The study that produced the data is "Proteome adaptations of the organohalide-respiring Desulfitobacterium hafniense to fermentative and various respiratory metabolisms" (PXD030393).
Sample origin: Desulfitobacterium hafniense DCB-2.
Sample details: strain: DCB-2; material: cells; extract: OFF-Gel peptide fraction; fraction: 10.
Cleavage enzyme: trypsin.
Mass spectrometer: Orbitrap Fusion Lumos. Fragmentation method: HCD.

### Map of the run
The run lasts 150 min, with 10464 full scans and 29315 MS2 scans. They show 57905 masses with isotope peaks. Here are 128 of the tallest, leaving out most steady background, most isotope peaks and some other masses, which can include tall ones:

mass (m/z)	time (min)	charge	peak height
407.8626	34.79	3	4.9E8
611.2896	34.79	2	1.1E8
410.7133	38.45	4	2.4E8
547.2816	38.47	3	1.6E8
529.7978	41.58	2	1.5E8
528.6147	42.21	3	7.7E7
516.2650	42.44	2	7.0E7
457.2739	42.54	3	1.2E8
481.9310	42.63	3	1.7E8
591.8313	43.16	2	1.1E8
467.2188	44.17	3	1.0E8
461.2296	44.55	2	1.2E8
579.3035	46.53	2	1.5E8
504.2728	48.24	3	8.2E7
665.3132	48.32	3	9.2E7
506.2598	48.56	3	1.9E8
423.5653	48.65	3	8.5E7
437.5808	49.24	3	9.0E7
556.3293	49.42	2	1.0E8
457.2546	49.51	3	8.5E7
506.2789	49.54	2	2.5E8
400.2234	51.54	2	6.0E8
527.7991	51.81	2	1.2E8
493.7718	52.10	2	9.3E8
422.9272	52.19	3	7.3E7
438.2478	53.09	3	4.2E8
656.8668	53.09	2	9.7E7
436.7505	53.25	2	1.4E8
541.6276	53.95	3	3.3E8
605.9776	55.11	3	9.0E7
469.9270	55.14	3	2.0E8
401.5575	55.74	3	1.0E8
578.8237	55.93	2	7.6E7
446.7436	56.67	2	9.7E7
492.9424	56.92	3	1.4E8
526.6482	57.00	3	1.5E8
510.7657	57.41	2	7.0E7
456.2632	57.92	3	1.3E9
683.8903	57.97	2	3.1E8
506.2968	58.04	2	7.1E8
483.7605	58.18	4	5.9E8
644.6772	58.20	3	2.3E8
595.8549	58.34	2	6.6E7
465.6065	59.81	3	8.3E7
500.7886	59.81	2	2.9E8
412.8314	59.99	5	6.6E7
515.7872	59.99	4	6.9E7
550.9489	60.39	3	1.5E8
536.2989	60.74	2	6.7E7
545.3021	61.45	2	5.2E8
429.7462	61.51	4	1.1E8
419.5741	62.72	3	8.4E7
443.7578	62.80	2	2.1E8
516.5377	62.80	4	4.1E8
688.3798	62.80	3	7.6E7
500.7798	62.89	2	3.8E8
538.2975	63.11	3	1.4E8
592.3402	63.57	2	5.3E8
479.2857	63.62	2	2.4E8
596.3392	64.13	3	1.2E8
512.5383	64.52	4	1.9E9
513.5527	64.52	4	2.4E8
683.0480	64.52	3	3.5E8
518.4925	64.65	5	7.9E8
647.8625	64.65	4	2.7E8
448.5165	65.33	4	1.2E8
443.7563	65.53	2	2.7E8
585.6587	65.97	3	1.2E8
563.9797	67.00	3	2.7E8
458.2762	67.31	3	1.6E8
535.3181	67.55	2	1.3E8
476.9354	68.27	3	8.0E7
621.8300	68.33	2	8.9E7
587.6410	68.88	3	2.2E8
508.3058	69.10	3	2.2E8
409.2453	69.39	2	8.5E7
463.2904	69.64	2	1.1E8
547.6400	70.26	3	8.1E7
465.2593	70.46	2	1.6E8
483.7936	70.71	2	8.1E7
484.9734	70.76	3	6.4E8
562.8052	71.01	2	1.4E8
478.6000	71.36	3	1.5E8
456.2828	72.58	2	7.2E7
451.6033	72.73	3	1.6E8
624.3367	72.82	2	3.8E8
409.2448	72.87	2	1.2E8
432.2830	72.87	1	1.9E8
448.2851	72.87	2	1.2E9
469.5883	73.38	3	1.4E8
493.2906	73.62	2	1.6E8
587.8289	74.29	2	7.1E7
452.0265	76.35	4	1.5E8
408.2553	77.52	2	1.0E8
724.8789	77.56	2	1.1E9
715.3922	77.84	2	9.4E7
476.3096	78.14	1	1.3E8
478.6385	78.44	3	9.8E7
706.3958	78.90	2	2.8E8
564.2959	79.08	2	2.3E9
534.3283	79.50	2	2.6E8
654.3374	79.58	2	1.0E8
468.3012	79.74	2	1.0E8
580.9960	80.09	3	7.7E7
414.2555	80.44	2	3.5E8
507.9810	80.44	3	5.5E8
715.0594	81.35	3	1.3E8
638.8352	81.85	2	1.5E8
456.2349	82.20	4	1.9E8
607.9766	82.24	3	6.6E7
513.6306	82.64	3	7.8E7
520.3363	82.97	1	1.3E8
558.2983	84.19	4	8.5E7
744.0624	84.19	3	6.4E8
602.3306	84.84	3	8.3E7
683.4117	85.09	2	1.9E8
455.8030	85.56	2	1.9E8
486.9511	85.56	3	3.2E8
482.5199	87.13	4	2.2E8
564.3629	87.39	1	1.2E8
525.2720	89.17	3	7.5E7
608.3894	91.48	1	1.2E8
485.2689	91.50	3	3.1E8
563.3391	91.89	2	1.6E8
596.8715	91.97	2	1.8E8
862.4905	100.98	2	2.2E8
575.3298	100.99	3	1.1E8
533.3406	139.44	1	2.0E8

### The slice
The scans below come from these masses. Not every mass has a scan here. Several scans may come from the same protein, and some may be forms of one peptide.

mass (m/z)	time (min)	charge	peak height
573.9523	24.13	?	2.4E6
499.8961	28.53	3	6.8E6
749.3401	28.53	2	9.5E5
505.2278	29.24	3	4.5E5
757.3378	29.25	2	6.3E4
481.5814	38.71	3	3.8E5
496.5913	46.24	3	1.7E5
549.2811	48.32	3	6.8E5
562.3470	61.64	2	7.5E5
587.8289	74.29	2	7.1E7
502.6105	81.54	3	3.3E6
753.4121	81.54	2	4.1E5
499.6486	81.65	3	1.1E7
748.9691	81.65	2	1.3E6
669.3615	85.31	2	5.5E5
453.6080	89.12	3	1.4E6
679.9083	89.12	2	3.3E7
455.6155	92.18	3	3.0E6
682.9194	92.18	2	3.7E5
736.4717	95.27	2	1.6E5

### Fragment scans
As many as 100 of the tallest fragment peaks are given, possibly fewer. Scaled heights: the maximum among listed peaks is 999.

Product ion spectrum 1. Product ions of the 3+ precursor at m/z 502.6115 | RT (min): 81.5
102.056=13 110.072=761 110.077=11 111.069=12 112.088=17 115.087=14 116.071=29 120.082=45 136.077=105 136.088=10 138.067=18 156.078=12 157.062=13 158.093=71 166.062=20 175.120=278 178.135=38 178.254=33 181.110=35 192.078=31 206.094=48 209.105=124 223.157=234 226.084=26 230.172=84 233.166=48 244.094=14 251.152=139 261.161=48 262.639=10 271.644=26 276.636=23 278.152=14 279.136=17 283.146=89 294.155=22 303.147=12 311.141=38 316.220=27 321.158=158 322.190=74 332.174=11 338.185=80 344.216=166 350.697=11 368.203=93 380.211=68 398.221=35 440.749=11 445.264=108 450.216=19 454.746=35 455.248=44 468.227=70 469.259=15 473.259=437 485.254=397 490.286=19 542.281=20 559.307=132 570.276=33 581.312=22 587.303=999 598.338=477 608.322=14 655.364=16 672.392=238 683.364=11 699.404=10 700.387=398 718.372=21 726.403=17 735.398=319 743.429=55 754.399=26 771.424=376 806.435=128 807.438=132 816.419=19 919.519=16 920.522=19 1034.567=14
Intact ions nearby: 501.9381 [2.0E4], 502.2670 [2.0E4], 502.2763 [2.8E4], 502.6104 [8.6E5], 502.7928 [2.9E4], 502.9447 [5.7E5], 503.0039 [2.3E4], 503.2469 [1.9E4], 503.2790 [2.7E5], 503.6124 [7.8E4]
Peak annotations:
175.12  y1 +R
338.19  y2 +Y
485.25  y3 +F
598.34  y4 +I
735.40  y5 +H
368.20  y5^2
806.44  y6 +A
919.52  y7 +L
344.22  b1 +(+229.16)-N
473.26  b2 +E
587.30  b3 +N
700.39  b4 +L
771.42  b5 +A
454.75  b6^2 +H
158.09  y1-NH3
321.16  y2-NH3
468.23  y3-NH3
581.31  y4-NH3
718.37  y5-NH3
455.25  b2-H2O
570.28  b3-NH3
683.36  b4-NH3
754.40  b5-NH3
316.22  a1
445.26  a2
559.31  a3
672.39  a4
743.43  a5
181.11  AH-CO internal
209.11  AH internal
223.16  HI-CO internal
226.08  EN-H2O internal
233.17  IF-CO internal
244.09  EN internal
251.15  HI internal
261.16  IF internal
283.15  FY-CO internal
311.14  FY internal
322.19  LAH internal
398.22  HIF internal
469.26  AHIF internal
102.06  imm(E)
110.07  imm(H)
112.09  imm(R-NH3)
120.08  imm(F)
136.08  imm(Y)
230.17  whole tag
807.44  y6+i
920.52  y7+i
Best candidate: (+229.16)-NENLAHIFYR
Assignment confidence: almost certain, 99%
Protein: Putative transcriptional regulator (Dhaf_4703, B8FXU7)

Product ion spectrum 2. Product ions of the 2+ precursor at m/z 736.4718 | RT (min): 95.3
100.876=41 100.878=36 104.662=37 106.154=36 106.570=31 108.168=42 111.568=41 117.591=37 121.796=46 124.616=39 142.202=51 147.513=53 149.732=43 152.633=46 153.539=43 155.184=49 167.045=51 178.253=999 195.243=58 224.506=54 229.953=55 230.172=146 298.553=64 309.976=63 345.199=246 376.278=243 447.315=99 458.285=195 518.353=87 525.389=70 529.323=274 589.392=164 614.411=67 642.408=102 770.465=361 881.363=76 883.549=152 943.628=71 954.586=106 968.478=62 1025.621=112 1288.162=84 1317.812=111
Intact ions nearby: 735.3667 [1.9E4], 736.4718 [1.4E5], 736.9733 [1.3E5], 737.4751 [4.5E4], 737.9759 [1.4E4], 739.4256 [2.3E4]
Peak annotations:
376.28  y1 +K(+229.16)
447.32  y2 +A
518.35  y3 +A
589.39  y4 +A
943.63  y7 +LQI
345.20  b1 +(+229.16)-D
458.29  b2 +I
529.32  b3 +A
642.41  b4 +L
770.47  b5 +Q
883.55  b6 +I
954.59  b7 +A
1025.62  b8 +A
614.41  a4
230.17  whole tag
Best candidate: (+229.16)-DIALQIAAAK(+229.16)
Assignment confidence: almost certain, 99%
Protein: Elongation factor Ts (tsf, B8FRG4)

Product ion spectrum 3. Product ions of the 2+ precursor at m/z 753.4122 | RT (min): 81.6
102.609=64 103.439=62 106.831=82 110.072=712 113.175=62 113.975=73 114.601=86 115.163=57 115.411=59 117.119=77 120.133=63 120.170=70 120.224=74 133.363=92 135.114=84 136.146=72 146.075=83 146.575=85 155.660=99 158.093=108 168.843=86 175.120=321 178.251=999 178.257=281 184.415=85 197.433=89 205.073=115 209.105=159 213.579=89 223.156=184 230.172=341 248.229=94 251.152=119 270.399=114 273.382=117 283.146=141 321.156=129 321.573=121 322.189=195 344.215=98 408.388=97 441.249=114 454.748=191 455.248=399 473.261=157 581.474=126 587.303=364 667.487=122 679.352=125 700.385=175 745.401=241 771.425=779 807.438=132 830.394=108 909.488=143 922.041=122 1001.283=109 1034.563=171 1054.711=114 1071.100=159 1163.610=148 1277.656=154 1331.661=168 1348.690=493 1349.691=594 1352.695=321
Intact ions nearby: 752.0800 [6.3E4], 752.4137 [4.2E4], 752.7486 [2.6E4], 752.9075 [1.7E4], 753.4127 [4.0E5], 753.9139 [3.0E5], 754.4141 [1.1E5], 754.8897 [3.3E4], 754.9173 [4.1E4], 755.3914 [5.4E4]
The same neutral mass as scan 1, in a different charge state and at about the same time. Shared peaks include that scan's b1, b2, b3, b4, b5, b6^2 and y1.
Peak annotations:
175.12  y1 +R
344.22  b1 +(+229.16)-N
473.26  b2 +E
587.30  b3 +N
700.39  b4 +L
771.43  b5 +A
454.75  b6^2 +H
158.09  y1-NH3
321.16  y2-NH3
455.25  b2-H2O
322.19  LAH internal
110.07  imm(H)
230.17  whole tag
Best candidate: (+229.16)-NENLAHIFYR
Assignment confidence: almost certain, 99%
Protein: Putative transcriptional regulator (Dhaf_4703, B8FXU7)

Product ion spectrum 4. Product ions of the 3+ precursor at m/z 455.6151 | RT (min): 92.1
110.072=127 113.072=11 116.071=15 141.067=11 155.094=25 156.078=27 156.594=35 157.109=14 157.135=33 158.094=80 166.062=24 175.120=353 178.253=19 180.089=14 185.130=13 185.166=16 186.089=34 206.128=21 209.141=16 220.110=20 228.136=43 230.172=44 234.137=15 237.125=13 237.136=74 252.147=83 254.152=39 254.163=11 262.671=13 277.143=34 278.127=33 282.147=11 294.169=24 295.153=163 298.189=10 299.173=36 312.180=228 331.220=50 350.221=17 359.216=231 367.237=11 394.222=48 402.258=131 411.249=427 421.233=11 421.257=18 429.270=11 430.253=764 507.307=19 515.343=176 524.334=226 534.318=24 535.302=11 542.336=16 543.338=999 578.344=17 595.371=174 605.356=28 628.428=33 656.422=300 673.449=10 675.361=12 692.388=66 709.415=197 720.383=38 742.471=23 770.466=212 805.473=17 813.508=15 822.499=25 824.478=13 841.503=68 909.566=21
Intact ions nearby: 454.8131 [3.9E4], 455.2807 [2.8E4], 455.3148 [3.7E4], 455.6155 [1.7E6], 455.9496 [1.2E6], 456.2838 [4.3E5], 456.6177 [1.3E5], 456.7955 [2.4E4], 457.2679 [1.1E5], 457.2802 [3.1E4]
Peak annotations:
175.12  y1 +R
312.18  y2 +H
156.59  y2^2
411.25  y3 +V
206.13  y3^2
524.33  y4 +L
262.67  y4^2
595.37  y5 +A
298.19  y5^2
709.42  y6 +N
822.50  y7 +L
359.22  b1 +(+229.16)-E
430.25  b2 +A
543.34  b3 +L
656.42  b4 +L
770.47  b5 +N
841.50  b6 +A
157.11  y1-H2O
158.09  y1-NH3
294.17  y2-H2O
295.15  y2-NH3
394.22  y3-NH3
507.31  y4-NH3
578.34  y5-NH3
692.39  y6-NH3
805.47  y7-NH3
824.48  b6-NH3
331.22  a1
402.26  a2
515.34  a3
628.43  a4
742.47  a5
813.51  a6
157.14  AL-CO internal
185.13  AL internal
186.09  NA internal
209.14  VH-CO internal
228.14  LN internal
237.14  VH internal
299.17  LNA internal
350.22  LVH internal
421.26  ALVH internal
110.07  imm(H)
230.17  whole tag
Best candidate: (+229.16)-EALLNALVHR
Assignment confidence: almost certain, 99%
Protein: Putative transcriptional regulator (Dhaf_4703, B8FXU7)

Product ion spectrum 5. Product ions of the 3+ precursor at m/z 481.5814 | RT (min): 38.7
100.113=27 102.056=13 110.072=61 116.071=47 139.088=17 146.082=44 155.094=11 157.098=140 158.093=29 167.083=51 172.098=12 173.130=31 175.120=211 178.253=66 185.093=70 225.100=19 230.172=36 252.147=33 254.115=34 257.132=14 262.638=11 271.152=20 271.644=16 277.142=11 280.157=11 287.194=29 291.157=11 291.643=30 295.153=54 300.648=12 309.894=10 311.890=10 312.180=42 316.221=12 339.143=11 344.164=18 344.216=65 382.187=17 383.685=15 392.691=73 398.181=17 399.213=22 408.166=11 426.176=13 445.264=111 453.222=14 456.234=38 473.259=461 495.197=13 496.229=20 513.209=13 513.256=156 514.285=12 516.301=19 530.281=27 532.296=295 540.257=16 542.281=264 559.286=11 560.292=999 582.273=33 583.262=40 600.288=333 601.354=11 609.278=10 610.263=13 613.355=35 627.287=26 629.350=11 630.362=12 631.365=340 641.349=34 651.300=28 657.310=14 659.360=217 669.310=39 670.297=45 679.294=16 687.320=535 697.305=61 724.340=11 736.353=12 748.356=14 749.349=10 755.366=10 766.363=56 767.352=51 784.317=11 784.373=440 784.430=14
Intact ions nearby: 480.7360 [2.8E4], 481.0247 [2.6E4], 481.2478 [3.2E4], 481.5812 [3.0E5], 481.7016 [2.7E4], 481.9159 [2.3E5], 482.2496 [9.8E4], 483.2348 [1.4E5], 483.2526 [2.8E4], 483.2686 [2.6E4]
Peak annotations:
175.12  y1 +R
312.18  y2 +H
399.21  y3 +S
456.23  y4 +G
513.26  y5 +G
257.13  y5^2
600.29  y6 +S
300.65  y6^2
687.32  y7 +S
344.16  y7^2
784.37  y8 +P
392.69  y8^2
287.19  b1 +(+229.16)-G
344.22  b2 +G
473.26  b3 +Q(+0.98)
560.29  b4 +S
659.36  b5 +V
158.09  y1-NH3
295.15  y2-NH3
382.19  y3-NH3
496.23  y5-NH3
582.27  y6-H2O
583.26  y6-NH3
291.64  y6-H2O^2
669.31  y7-H2O
670.30  y7-NH3
766.36  y8-H2O
767.35  y8-NH3
383.69  y8-H2O^2
542.28  b4-H2O
641.35  b5-H2O
316.22  a2
445.26  a3
532.30  a4
631.37  a5
157.10  PS-CO internal
167.08  PS-H2O internal
185.09  PS internal
225.10  SH internal
339.14  GGSH internal
110.07  imm(H)
230.17  whole tag
Best candidate: (+229.16)-GGQ(+0.98)SVPSSGGSHR
Assignment confidence: almost certain, 99%
Protein: Peptidase U62 modulator of DNA gyrase (Dhaf_4088, B8FT81)

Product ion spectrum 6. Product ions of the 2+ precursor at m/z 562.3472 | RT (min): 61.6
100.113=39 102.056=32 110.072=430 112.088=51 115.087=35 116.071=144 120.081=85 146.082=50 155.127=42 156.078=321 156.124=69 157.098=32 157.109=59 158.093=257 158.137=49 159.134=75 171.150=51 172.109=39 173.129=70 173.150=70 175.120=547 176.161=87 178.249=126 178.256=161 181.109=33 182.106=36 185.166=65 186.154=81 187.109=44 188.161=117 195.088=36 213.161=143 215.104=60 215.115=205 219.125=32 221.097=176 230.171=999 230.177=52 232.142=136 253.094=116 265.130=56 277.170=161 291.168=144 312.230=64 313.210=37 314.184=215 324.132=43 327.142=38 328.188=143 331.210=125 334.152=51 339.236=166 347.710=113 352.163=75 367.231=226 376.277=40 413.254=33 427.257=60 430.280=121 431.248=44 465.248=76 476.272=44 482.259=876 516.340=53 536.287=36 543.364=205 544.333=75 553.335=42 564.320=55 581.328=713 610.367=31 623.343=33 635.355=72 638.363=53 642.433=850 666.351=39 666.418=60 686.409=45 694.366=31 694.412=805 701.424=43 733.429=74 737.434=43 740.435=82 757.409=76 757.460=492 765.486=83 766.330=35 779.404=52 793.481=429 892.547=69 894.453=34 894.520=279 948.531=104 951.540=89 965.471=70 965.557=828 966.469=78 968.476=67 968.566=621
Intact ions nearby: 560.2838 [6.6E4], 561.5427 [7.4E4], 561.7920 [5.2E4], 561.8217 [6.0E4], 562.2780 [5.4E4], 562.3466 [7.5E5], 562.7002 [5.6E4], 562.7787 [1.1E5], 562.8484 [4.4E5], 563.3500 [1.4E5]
Peak annotations:
175.12  y1 +R
232.14  y2 +G
331.21  y3 +V
430.28  y4 +V
543.36  y5 +L
642.43  y6 +V
757.46  y7 +D
367.23  b1 +(+229.16)-H
482.26  b2 +D
581.33  b3 +V
694.41  b4 +L
347.71  b4^2
793.48  b5 +V
892.55  b6 +V
157.11  y1-H2O
158.09  y1-NH3
215.12  y2-NH3
314.18  y3-NH3
413.25  y4-NH3
313.21  y6-NH3^2
740.44  y7-NH3
339.24  a1
666.42  a4
765.49  a5
553.34  precursor-H2O^2
157.10  VG internal
185.17  VL-CO internal
187.11  DV-CO internal
213.16  VL internal
215.10  DV internal
312.23  VLV internal
328.19  DVL internal
427.26  DVLV internal
110.07  imm(H)
112.09  imm(R-NH3)
230.17  whole tag
Best candidate: (+229.16)-HDVLVVGR
Assignment confidence: almost certain, 99%
Protein: Phosphodiester glycosidase domain-containing protein (Dhaf_4308, B8FUP3)

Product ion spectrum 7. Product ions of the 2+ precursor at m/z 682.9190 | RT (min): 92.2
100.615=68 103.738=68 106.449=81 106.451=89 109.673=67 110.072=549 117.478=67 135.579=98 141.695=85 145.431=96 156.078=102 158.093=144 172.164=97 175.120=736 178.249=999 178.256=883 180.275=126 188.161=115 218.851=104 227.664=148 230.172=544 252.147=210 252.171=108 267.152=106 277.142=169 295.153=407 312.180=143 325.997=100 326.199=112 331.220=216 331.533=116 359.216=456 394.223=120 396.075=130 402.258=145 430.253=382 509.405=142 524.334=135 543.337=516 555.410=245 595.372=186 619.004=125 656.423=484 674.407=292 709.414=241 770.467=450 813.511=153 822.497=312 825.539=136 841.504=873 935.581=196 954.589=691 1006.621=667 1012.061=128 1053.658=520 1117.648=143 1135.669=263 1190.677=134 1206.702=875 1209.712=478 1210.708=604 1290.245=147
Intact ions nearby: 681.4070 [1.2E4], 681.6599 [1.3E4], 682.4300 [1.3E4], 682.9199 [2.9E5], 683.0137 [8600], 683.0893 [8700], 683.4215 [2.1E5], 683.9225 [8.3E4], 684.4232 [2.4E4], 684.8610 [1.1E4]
Same neutral mass as scan 4, in a different charge state and at about the same time. The peaks in common include that scan's b5, b6, y1, y2, y4, y5, y6 and y7.
Peak annotations:
175.12  y1 +R
312.18  y2 +H
524.33  y4 +LV
595.37  y5 +A
709.41  y6 +N
822.50  y7 +L
935.58  y8 +L
1006.62  y9 +A
359.22  b1 +(+229.16)-E
430.25  b2 +A
543.34  b3 +L
656.42  b4 +L
770.47  b5 +N
841.50  b6 +A
954.59  b7 +L
1053.66  b8 +V
158.09  y1-NH3
295.15  y2-NH3
394.22  y3-NH3
331.22  a1
402.26  a2
813.51  a6
674.41  precursor-NH3^2
110.07  imm(H)
230.17  whole tag
Best candidate: (+229.16)-EALLNALVHR
Assignment confidence: almost certain, 99%
Protein: Putative transcriptional regulator (Dhaf_4703, B8FXU7)

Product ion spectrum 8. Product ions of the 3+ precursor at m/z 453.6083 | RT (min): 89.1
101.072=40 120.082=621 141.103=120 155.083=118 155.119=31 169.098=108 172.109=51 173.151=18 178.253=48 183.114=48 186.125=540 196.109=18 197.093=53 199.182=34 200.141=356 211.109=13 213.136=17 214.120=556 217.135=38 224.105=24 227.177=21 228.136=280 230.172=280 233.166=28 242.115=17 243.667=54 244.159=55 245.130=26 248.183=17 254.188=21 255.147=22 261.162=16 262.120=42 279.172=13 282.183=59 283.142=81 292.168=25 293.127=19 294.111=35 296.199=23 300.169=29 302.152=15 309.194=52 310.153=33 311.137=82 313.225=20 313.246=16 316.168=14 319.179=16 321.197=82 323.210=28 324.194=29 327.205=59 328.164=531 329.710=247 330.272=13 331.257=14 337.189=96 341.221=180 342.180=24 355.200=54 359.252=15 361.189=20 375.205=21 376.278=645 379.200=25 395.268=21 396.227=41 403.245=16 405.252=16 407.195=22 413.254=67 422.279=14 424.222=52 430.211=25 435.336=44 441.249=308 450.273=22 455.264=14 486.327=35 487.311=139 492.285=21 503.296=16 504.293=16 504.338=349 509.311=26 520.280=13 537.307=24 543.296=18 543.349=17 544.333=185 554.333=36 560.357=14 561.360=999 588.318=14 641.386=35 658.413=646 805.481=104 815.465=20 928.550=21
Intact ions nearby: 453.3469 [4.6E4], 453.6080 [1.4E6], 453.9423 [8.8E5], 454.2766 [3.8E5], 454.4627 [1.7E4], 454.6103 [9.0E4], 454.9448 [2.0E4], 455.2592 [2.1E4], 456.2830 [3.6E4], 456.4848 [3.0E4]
Peak annotations:
376.28  y1 +K(+229.16)
504.34  y2 +Q
561.36  y3 +G
658.41  y4 +P
329.71  y4^2
805.48  y5 +F
403.25  y5^2
214.12  b2 +NV
328.16  b3 +N
441.25  b4 +L
554.33  b5 +I
359.25  y1-NH3
486.33  y2-H2O
487.31  y2-NH3
244.16  y2-NH3^2
543.35  y3-H2O
544.33  y3-NH3
641.39  y4-NH3
321.20  y4-NH3^2
196.11  b2-H2O
197.09  b2-NH3
310.15  b3-H2O
311.14  b3-NH3
424.22  b4-NH3
537.31  b5-NH3
186.13  a2
300.17  a3
413.25  a4
155.08  PG internal
199.18  LI-CO internal
200.14  NL-CO internal
217.14  FP-CO internal
227.18  LI internal
228.14  NL internal
233.17  IF-CO internal
245.13  FP internal
261.16  IF internal
283.14  PGQ internal
302.15  FPG internal
327.21  VNL internal
341.22  NLI internal
430.21  FPGQ internal
101.07  imm(Q)
120.08  imm(F)
230.17  whole tag
Best candidate: NVNLIFPGQK(+229.16)
Assignment confidence: almost certain, 99%
Protein: Peptidoglycan-binding LysM (Dhaf_2242, B8FSR2)

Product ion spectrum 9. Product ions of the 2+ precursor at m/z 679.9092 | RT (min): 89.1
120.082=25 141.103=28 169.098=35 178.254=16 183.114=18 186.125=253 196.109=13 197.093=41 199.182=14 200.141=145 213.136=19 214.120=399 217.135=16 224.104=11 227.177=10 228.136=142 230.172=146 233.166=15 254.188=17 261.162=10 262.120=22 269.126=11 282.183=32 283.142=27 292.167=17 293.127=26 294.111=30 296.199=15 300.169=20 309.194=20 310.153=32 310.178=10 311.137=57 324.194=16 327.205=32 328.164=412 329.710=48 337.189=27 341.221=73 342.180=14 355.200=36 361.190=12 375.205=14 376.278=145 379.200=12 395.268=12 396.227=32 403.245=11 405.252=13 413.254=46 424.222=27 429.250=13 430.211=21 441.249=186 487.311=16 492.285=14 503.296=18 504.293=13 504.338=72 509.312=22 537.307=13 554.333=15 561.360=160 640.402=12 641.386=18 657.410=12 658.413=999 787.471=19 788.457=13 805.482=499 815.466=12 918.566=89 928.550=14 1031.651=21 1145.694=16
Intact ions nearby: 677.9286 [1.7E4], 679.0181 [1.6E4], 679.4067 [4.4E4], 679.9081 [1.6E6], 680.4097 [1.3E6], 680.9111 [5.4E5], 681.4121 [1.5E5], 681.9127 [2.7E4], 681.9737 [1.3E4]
Same neutral mass as scan 8, in a different charge state and at about the same time. The peaks in common include that scan's b4, b5, y1, y2, y3, y4, y5 and y5^2.
Peak annotations:
376.28  y1 +K(+229.16)
504.34  y2 +Q
561.36  y3 +G
658.41  y4 +P
805.48  y5 +F
403.25  y5^2
918.57  y6 +I
1031.65  y7 +L
1145.69  y8 +N
214.12  b2 +NV
328.16  b3 +N
441.25  b4 +L
554.33  b5 +I
487.31  y2-NH3
640.40  y4-H2O
641.39  y4-NH3
788.46  y5-NH3
196.11  b2-H2O
197.09  b2-NH3
310.15  b3-H2O
311.14  b3-NH3
424.22  b4-NH3
537.31  b5-NH3
186.13  a2
300.17  a3
413.25  a4
199.18  LI-CO internal
200.14  NL-CO internal
227.18  LI internal
228.14  NL internal
233.17  IF-CO internal
261.16  IF internal
283.14  PGQ internal
327.21  VNL internal
341.22  NLI internal
430.21  FPGQ internal
120.08  imm(F)
230.17  whole tag
Best candidate: NVNLIFPGQK(+229.16)
Assignment confidence: almost certain, 99%
Protein: Peptidoglycan-binding LysM (Dhaf_2242, B8FSR2)

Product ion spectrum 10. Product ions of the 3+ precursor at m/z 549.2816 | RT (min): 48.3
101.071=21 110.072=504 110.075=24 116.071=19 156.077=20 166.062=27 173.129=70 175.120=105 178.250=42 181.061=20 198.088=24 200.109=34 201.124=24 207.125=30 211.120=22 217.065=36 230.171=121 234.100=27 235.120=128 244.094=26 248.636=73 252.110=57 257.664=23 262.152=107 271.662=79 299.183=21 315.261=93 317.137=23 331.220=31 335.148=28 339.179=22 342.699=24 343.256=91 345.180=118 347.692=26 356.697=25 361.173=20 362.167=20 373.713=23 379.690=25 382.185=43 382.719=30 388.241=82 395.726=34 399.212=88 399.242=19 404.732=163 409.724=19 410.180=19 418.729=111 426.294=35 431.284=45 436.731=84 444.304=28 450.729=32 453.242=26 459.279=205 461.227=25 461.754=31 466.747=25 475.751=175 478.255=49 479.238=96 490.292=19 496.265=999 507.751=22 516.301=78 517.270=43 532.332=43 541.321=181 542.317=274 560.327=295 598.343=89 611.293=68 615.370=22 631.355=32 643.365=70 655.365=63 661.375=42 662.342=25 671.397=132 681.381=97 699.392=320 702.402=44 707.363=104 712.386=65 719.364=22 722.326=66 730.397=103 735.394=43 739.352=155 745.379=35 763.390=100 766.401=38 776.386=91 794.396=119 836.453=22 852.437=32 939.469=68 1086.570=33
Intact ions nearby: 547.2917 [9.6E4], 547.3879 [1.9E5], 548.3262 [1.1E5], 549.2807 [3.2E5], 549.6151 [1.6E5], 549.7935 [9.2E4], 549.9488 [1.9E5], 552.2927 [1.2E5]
Peak annotations:
175.12  y1 +R
262.15  y2 +S
399.21  y3 +H
200.11  y3^2
496.27  y4 +P
248.64  y4^2
611.29  y5 +D
739.35  y6 +Q
852.44  y7 +L
939.47  y8 +S
331.22  b1 +(+229.16)-T
388.24  b2 +G
459.28  b3 +A
560.33  b4 +T
707.36  b5 +M(+15.99)
794.40  b6 +S
382.19  y3-NH3
478.26  y4-H2O
479.24  y4-NH3
722.33  y6-NH3
361.17  y6-H2O^2
542.32  b4-H2O
643.37  b5-CH4SO
730.40  b6-CH4SO
776.39  b6-H2O
1086.57  b9-CH4SO
431.28  a3
532.33  a4
766.40  a6
173.13  SL-CO internal
201.12  SL internal
207.13  PH-CO internal
235.12  PH internal
244.09  QD internal
101.07  imm(Q)
110.07  imm(H)
230.17  whole tag
Best candidate: (+229.16)-TGATM(+15.99)SLQDPHSR
Assignment confidence: almost certain, 99%
Protein: Peptidoglycan-binding LysM (Dhaf_2242, B8FSR2)

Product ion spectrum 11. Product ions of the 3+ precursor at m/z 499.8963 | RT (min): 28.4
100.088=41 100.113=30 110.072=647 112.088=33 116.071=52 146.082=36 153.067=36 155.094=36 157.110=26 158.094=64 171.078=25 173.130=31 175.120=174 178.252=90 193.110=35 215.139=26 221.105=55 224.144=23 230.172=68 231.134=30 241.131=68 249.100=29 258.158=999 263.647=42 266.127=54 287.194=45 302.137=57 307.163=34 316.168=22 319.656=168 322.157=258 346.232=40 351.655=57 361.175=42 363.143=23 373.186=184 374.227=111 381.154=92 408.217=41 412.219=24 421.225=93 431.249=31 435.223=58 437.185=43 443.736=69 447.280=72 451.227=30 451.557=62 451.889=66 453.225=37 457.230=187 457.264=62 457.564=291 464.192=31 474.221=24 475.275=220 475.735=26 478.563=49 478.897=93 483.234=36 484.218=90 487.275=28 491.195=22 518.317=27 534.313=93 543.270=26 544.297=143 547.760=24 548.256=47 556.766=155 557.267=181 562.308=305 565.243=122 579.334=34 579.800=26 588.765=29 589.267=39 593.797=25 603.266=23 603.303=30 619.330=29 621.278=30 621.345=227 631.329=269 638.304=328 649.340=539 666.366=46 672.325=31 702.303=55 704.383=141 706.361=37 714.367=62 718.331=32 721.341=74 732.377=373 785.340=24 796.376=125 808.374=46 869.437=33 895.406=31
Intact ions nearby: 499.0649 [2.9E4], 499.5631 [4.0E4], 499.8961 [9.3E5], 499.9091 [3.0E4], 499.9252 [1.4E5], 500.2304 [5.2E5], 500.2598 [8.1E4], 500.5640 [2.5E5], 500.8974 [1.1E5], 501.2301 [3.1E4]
Peak annotations:
175.12  y1 +R
322.16  y2 +M(+15.99)
437.19  y3 +D
565.24  y4 +Q
702.30  y5 +H
351.66  y5^2
287.19  b1 +(+229.16)-G
374.23  b2 +S
475.28  b3 +T
562.31  b4 +S
649.34  b5 +S
796.38  b6 +M(+15.99)
588.77  b9^2 +HQD
157.11  y1-H2O
158.09  y1-NH3
258.16  y2-CH4SO
153.07  y2-NH3^2
373.19  y3-CH4SO
638.30  y5-CH4SO
319.66  y5-CH4SO^2
785.34  y6-CH4SO
457.26  b3-H2O
544.30  b4-H2O
631.33  b5-H2O
732.38  b6-CH4SO
869.44  b7-CH4SO
346.23  a2
447.28  a3
534.31  a4
621.35  a5
478.56  precursor-CH4SO^3
381.15  HQD internal
110.07  imm(H)
112.09  imm(R-NH3)
230.17  whole tag
589.27  b9^2+i
Best candidate: (+229.16)-GSTSSM(+15.99)HQDM(+15.99)R
Assignment confidence: almost certain, 99%
Protein: 2-dehydropantoate 2-reductase (Dhaf_0294, B8G0U3)

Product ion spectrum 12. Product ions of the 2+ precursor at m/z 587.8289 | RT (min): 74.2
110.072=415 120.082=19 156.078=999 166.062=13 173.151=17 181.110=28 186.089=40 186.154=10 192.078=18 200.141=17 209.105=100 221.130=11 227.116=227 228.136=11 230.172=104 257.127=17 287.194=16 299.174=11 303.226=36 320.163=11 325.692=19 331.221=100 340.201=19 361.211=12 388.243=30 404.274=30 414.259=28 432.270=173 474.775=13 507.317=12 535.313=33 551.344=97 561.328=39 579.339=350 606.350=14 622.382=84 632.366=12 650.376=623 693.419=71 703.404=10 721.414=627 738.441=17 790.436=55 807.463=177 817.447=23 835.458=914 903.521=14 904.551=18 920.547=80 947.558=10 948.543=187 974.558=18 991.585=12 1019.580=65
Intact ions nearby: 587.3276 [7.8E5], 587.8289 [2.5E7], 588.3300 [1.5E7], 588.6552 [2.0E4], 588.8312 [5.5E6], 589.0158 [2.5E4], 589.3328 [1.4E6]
Peak annotations:
156.08  y1 +H
227.12  y2 +A
340.20  y3 +L
331.22  b1 +(+229.16)-T
432.27  b2 +T
579.34  b3 +F
650.38  b4 +A
721.41  b5 +A
835.46  b6 +N
948.54  b7 +L
1019.58  b8 +A
209.11  y2-H2O
414.26  b2-H2O
561.33  b3-H2O
632.37  b4-H2O
703.40  b5-H2O
817.45  b6-H2O
303.23  a1
404.27  a2
551.34  a3
622.38  a4
693.42  a5
807.46  a6
920.55  a7
991.59  a8
186.09  AN internal
200.14  NL-CO internal
228.14  NL internal
257.13  AAN internal
299.17  ANL internal
320.16  TFA internal
110.07  imm(H)
120.08  imm(F)
230.17  whole tag
Best candidate: (+229.16)-TTFAANLAH
Assignment confidence: almost certain, 99%
Protein: Cobyrinic acid ac-diamide synthase (Dhaf_2799, B8FXA4)

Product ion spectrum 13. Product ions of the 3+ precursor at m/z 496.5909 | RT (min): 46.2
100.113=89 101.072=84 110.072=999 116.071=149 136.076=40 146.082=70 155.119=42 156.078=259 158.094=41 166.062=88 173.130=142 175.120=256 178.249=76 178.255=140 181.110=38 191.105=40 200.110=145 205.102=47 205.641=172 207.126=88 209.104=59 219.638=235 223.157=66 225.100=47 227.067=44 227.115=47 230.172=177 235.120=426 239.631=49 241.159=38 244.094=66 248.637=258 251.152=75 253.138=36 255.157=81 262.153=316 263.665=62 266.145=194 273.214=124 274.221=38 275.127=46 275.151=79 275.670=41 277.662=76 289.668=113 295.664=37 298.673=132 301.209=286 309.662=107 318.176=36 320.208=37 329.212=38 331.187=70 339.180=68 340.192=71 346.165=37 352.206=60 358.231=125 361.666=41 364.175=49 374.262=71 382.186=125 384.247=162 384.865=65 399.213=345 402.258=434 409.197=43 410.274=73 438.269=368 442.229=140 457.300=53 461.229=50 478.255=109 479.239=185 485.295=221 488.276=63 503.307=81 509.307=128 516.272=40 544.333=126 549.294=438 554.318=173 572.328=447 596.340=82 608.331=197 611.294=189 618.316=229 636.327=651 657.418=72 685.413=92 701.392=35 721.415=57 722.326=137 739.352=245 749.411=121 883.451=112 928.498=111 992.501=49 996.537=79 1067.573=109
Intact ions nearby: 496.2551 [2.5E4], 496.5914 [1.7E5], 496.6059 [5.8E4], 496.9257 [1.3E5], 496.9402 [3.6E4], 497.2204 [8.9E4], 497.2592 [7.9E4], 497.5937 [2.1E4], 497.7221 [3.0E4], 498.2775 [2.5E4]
Against scan 10, the neutral mass is about 158.07 Da lighter. Recurring here: that scan's y1, y2, y3, y3^2, y4^2, y5 and y6. Moved by the same mass: that scan's b3 to 301.21 (b1 here), b4 to 402.26 (b2 here), b5 to 549.29 (b3 here), b6 to 636.33 (b4 here).
Peak annotations:
175.12  y1 +R
262.15  y2 +S
399.21  y3 +H
200.11  y3^2
248.64  y4^2 +P
611.29  y5 +D
739.35  y6 +Q
301.21  b1 +(+229.16)-A
402.26  b2 +T
549.29  b3 +M(+15.99)
636.33  b4 +S
749.41  b5 +L
992.50  b7 +QD
158.09  y1-NH3
382.19  y3-NH3
191.11  y3-H2O^2
478.26  y4-H2O
479.24  y4-NH3
239.63  y4-H2O^2
722.33  y6-NH3
361.67  y6-NH3^2
461.23  y8-H2O^2
384.25  b2-H2O
485.30  b3-CH4SO
572.33  b4-CH4SO
618.32  b4-H2O
685.41  b5-CH4SO
928.50  b7-CH4SO
273.21  a1
374.26  a2
608.33  a4
721.42  a5
207.13  PH-CO internal
225.10  HS internal
235.12  PH internal
244.09  QD internal
101.07  imm(Q)
110.07  imm(H)
230.17  whole tag
Best candidate: (+229.16)-ATM(+15.99)SLQDPHSR
Assignment confidence: almost certain, 99%
Protein: Peptidoglycan-binding LysM (Dhaf_2242, B8FSR2)

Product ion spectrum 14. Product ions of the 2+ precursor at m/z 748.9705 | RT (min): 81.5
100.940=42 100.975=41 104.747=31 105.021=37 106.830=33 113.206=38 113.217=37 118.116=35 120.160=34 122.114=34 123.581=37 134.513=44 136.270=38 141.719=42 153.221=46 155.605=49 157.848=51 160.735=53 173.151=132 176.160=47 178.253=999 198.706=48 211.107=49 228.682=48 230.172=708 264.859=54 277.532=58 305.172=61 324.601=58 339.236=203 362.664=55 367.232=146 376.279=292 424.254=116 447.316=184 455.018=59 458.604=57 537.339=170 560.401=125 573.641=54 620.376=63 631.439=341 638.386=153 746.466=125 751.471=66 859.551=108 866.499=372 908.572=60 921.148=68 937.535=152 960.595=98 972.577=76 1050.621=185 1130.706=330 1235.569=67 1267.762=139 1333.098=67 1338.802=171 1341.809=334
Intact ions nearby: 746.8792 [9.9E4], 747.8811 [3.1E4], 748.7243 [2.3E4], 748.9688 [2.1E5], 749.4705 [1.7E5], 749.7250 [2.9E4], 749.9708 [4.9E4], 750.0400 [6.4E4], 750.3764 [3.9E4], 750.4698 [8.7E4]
Peak annotations:
376.28  y1 +K(+229.16)
447.32  y2 +A
560.40  y3 +L
631.44  y4 +A
746.47  y5 +D
859.55  y6 +I
960.60  y7 +T
1130.71  y9 +GL
367.23  b1 +(+229.16)-H
424.25  b2 +G
537.34  b3 +L
638.39  b4 +T
751.47  b5 +I
866.50  b6 +D
937.54  b7 +A
1050.62  b8 +L
620.38  b4-H2O
339.24  a1
230.17  whole tag
Best candidate: (+229.16)-HGLTIDALAK(+229.16)
Assignment confidence: almost certain, 99%
Protein: Peptidoglycan-binding LysM (Dhaf_2242, B8FSR2)

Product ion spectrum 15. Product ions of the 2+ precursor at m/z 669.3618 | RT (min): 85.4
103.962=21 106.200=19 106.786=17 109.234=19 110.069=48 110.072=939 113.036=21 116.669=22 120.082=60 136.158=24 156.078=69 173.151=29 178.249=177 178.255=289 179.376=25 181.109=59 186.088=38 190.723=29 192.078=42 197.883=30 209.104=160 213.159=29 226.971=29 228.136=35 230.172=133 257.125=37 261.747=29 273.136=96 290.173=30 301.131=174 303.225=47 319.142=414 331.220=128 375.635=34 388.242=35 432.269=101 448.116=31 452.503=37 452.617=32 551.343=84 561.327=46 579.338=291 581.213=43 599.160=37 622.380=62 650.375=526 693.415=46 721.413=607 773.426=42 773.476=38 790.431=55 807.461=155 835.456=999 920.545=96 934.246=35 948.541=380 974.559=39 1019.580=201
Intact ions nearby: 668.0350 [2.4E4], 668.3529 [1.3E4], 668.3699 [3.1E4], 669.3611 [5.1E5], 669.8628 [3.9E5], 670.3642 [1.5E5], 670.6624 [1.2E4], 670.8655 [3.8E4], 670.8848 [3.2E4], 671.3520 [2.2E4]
Relative to scan 12, this peptide measures about 163.07 Da heavier. Shared peaks include that scan's b1, b2, b3, b4, b5, b6, b7 and b8. Moved by the same mass: that scan's y1 to 319.14 (y2 here).
Peak annotations:
319.14  y2 +HY
331.22  b1 +(+229.16)-T
432.27  b2 +T
579.34  b3 +F
650.38  b4 +A
721.41  b5 +A
835.46  b6 +N
948.54  b7 +L
1019.58  b8 +A
301.13  y2-H2O
561.33  b3-H2O
303.23  a1
551.34  a3
622.38  a4
693.42  a5
807.46  a6
920.55  a7
181.11  AH-CO internal
186.09  AN internal
209.10  AH internal
228.14  NL internal
257.13  AAN internal
110.07  imm(H)
120.08  imm(F)
230.17  whole tag
Best candidate: (+229.16)-TTFAANLAHY
Assignment confidence: almost certain, 99%
Protein: Cobyrinic acid ac-diamide synthase (Dhaf_2799, B8FXA4)

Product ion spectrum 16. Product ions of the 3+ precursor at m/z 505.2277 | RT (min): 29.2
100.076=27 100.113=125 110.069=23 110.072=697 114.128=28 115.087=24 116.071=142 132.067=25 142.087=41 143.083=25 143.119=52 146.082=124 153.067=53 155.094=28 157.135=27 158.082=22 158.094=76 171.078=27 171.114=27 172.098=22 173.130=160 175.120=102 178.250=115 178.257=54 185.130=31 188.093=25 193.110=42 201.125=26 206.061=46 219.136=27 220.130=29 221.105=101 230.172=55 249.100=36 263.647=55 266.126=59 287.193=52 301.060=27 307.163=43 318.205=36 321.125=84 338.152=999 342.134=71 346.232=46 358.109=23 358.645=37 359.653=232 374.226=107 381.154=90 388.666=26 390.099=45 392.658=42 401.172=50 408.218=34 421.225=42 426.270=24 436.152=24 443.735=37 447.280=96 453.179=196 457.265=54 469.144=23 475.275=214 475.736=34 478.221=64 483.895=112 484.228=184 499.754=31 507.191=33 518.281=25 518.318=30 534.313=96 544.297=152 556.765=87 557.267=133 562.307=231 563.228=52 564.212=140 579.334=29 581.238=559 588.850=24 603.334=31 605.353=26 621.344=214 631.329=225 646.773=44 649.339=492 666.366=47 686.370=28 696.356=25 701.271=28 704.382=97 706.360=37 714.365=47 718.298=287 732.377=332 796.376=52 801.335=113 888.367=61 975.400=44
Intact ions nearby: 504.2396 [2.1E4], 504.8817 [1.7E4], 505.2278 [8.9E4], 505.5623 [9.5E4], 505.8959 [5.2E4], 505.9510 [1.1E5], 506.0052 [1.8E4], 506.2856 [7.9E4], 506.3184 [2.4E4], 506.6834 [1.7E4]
Relative to scan 11, the neutral mass is about 15.99 Da heavier. The peaks in common include that scan's b1, b2, b3, b4, b5, b6 and y1. Moved by the same mass, divided by the ion's charge: scan 11's y2 to 338.15, y3 to 453.18, y4 to 581.24, y5 to 718.30, y5^2 to 359.65.
Peak annotations:
175.12  y1 +R
338.15  y2 +M(+31.99)
453.18  y3 +D
581.24  y4 +Q
718.30  y5 +H
359.65  y5^2
287.19  b1 +(+229.16)-G
374.23  b2 +S
475.28  b3 +T
562.31  b4 +S
649.34  b5 +S
796.38  b6 +M(+15.99)
158.09  y1-NH3
321.13  y2-NH3
436.15  y3-NH3
563.23  y4-H2O
564.21  y4-NH3
701.27  y5-NH3
801.34  y6-CH4SO
888.37  y7-CH4SO
975.40  y8-CH4SO
457.27  b3-H2O
544.30  b4-H2O
631.33  b5-H2O
732.38  b6-CH4SO
346.23  a2
447.28  a3
534.31  a4
621.34  a5
483.90  precursor-CH4SO^3
266.13  HQ internal
381.15  HQD internal
110.07  imm(H)
230.17  whole tag
484.23  precursor-CH4SO^3+i
Best candidate: (+229.16)-GSTSSM(+15.99)HQDM(+31.99)R
Assignment confidence: highly likely, 90%
Protein: 2-dehydropantoate 2-reductase (Dhaf_0294, B8G0U3)

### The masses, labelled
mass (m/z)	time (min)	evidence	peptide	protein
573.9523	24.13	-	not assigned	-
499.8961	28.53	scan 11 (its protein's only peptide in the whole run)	(+229.16)-GSTSSM(+15.99)HQDM(+15.99)R	2-dehydropantoate 2-reductase (B8G0U3) (rests on one peptide)
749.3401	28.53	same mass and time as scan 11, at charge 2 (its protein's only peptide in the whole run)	(+229.16)-GSTSSM(+15.99)HQDM(+15.99)R	2-dehydropantoate 2-reductase (B8G0U3) (rests on one peptide)
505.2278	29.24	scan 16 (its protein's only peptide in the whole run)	(+229.16)-GSTSSM(+15.99)HQDM(+31.99)R	2-dehydropantoate 2-reductase (B8G0U3) (rests on one peptide)
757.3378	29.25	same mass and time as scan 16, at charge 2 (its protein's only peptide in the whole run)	(+229.16)-GSTSSM(+15.99)HQDM(+31.99)R	2-dehydropantoate 2-reductase (B8G0U3) (rests on one peptide)
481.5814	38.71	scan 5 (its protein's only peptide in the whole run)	(+229.16)-GGQ(+0.98)SVPSSGGSHR	Peptidase U62 modulator of DNA gyrase (B8FT81) (rests on one peptide)
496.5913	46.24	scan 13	(+229.16)-ATM(+15.99)SLQDPHSR	Peptidoglycan-binding LysM (B8FSR2)
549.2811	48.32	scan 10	(+229.16)-TGATM(+15.99)SLQDPHSR	Peptidoglycan-binding LysM (B8FSR2)
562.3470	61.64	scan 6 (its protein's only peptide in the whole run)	(+229.16)-HDVLVVGR	Phosphodiester glycosidase domain-containing protein (B8FUP3) (rests on one peptide)
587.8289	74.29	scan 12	(+229.16)-TTFAANLAH	Cobyrinic acid ac-diamide synthase (B8FXA4)
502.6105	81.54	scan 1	(+229.16)-NENLAHIFYR	Putative transcriptional regulator (B8FXU7)
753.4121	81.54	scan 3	(+229.16)-NENLAHIFYR	Putative transcriptional regulator (B8FXU7)
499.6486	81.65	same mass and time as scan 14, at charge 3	(+229.16)-HGLTIDALAK(+229.16)	Peptidoglycan-binding LysM (B8FSR2)
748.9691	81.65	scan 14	(+229.16)-HGLTIDALAK(+229.16)	Peptidoglycan-binding LysM (B8FSR2)
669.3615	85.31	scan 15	(+229.16)-TTFAANLAHY	Cobyrinic acid ac-diamide synthase (B8FXA4)
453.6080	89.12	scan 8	NVNLIFPGQK(+229.16)	Peptidoglycan-binding LysM (B8FSR2)
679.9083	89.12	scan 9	NVNLIFPGQK(+229.16)	Peptidoglycan-binding LysM (B8FSR2)
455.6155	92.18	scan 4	(+229.16)-EALLNALVHR	Putative transcriptional regulator (B8FXU7)
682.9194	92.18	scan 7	(+229.16)-EALLNALVHR	Putative transcriptional regulator (B8FXU7)
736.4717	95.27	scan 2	(+229.16)-DIALQIAAAK(+229.16)	tsf

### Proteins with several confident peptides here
- Scans 1, 3, 4 and 7: 2 peptides of Putative transcriptional regulator (Dhaf_4703, B8FXU7). These scans cover residues 258-267 and 310-319 of its 433 residues.
- Scans 8, 9, 10, 13 and 14: 4 peptides of Peptidoglycan-binding LysM (Dhaf_2242, B8FSR2). These scans cover residues 85-94, 101-110 and 306-318 of its 334 residues.
- Scans 12 and 15: 2 peptides of Cobyrinic acid ac-diamide synthase (Dhaf_2799, B8FXA4). These scans cover residues 14-23 of its 255 residues.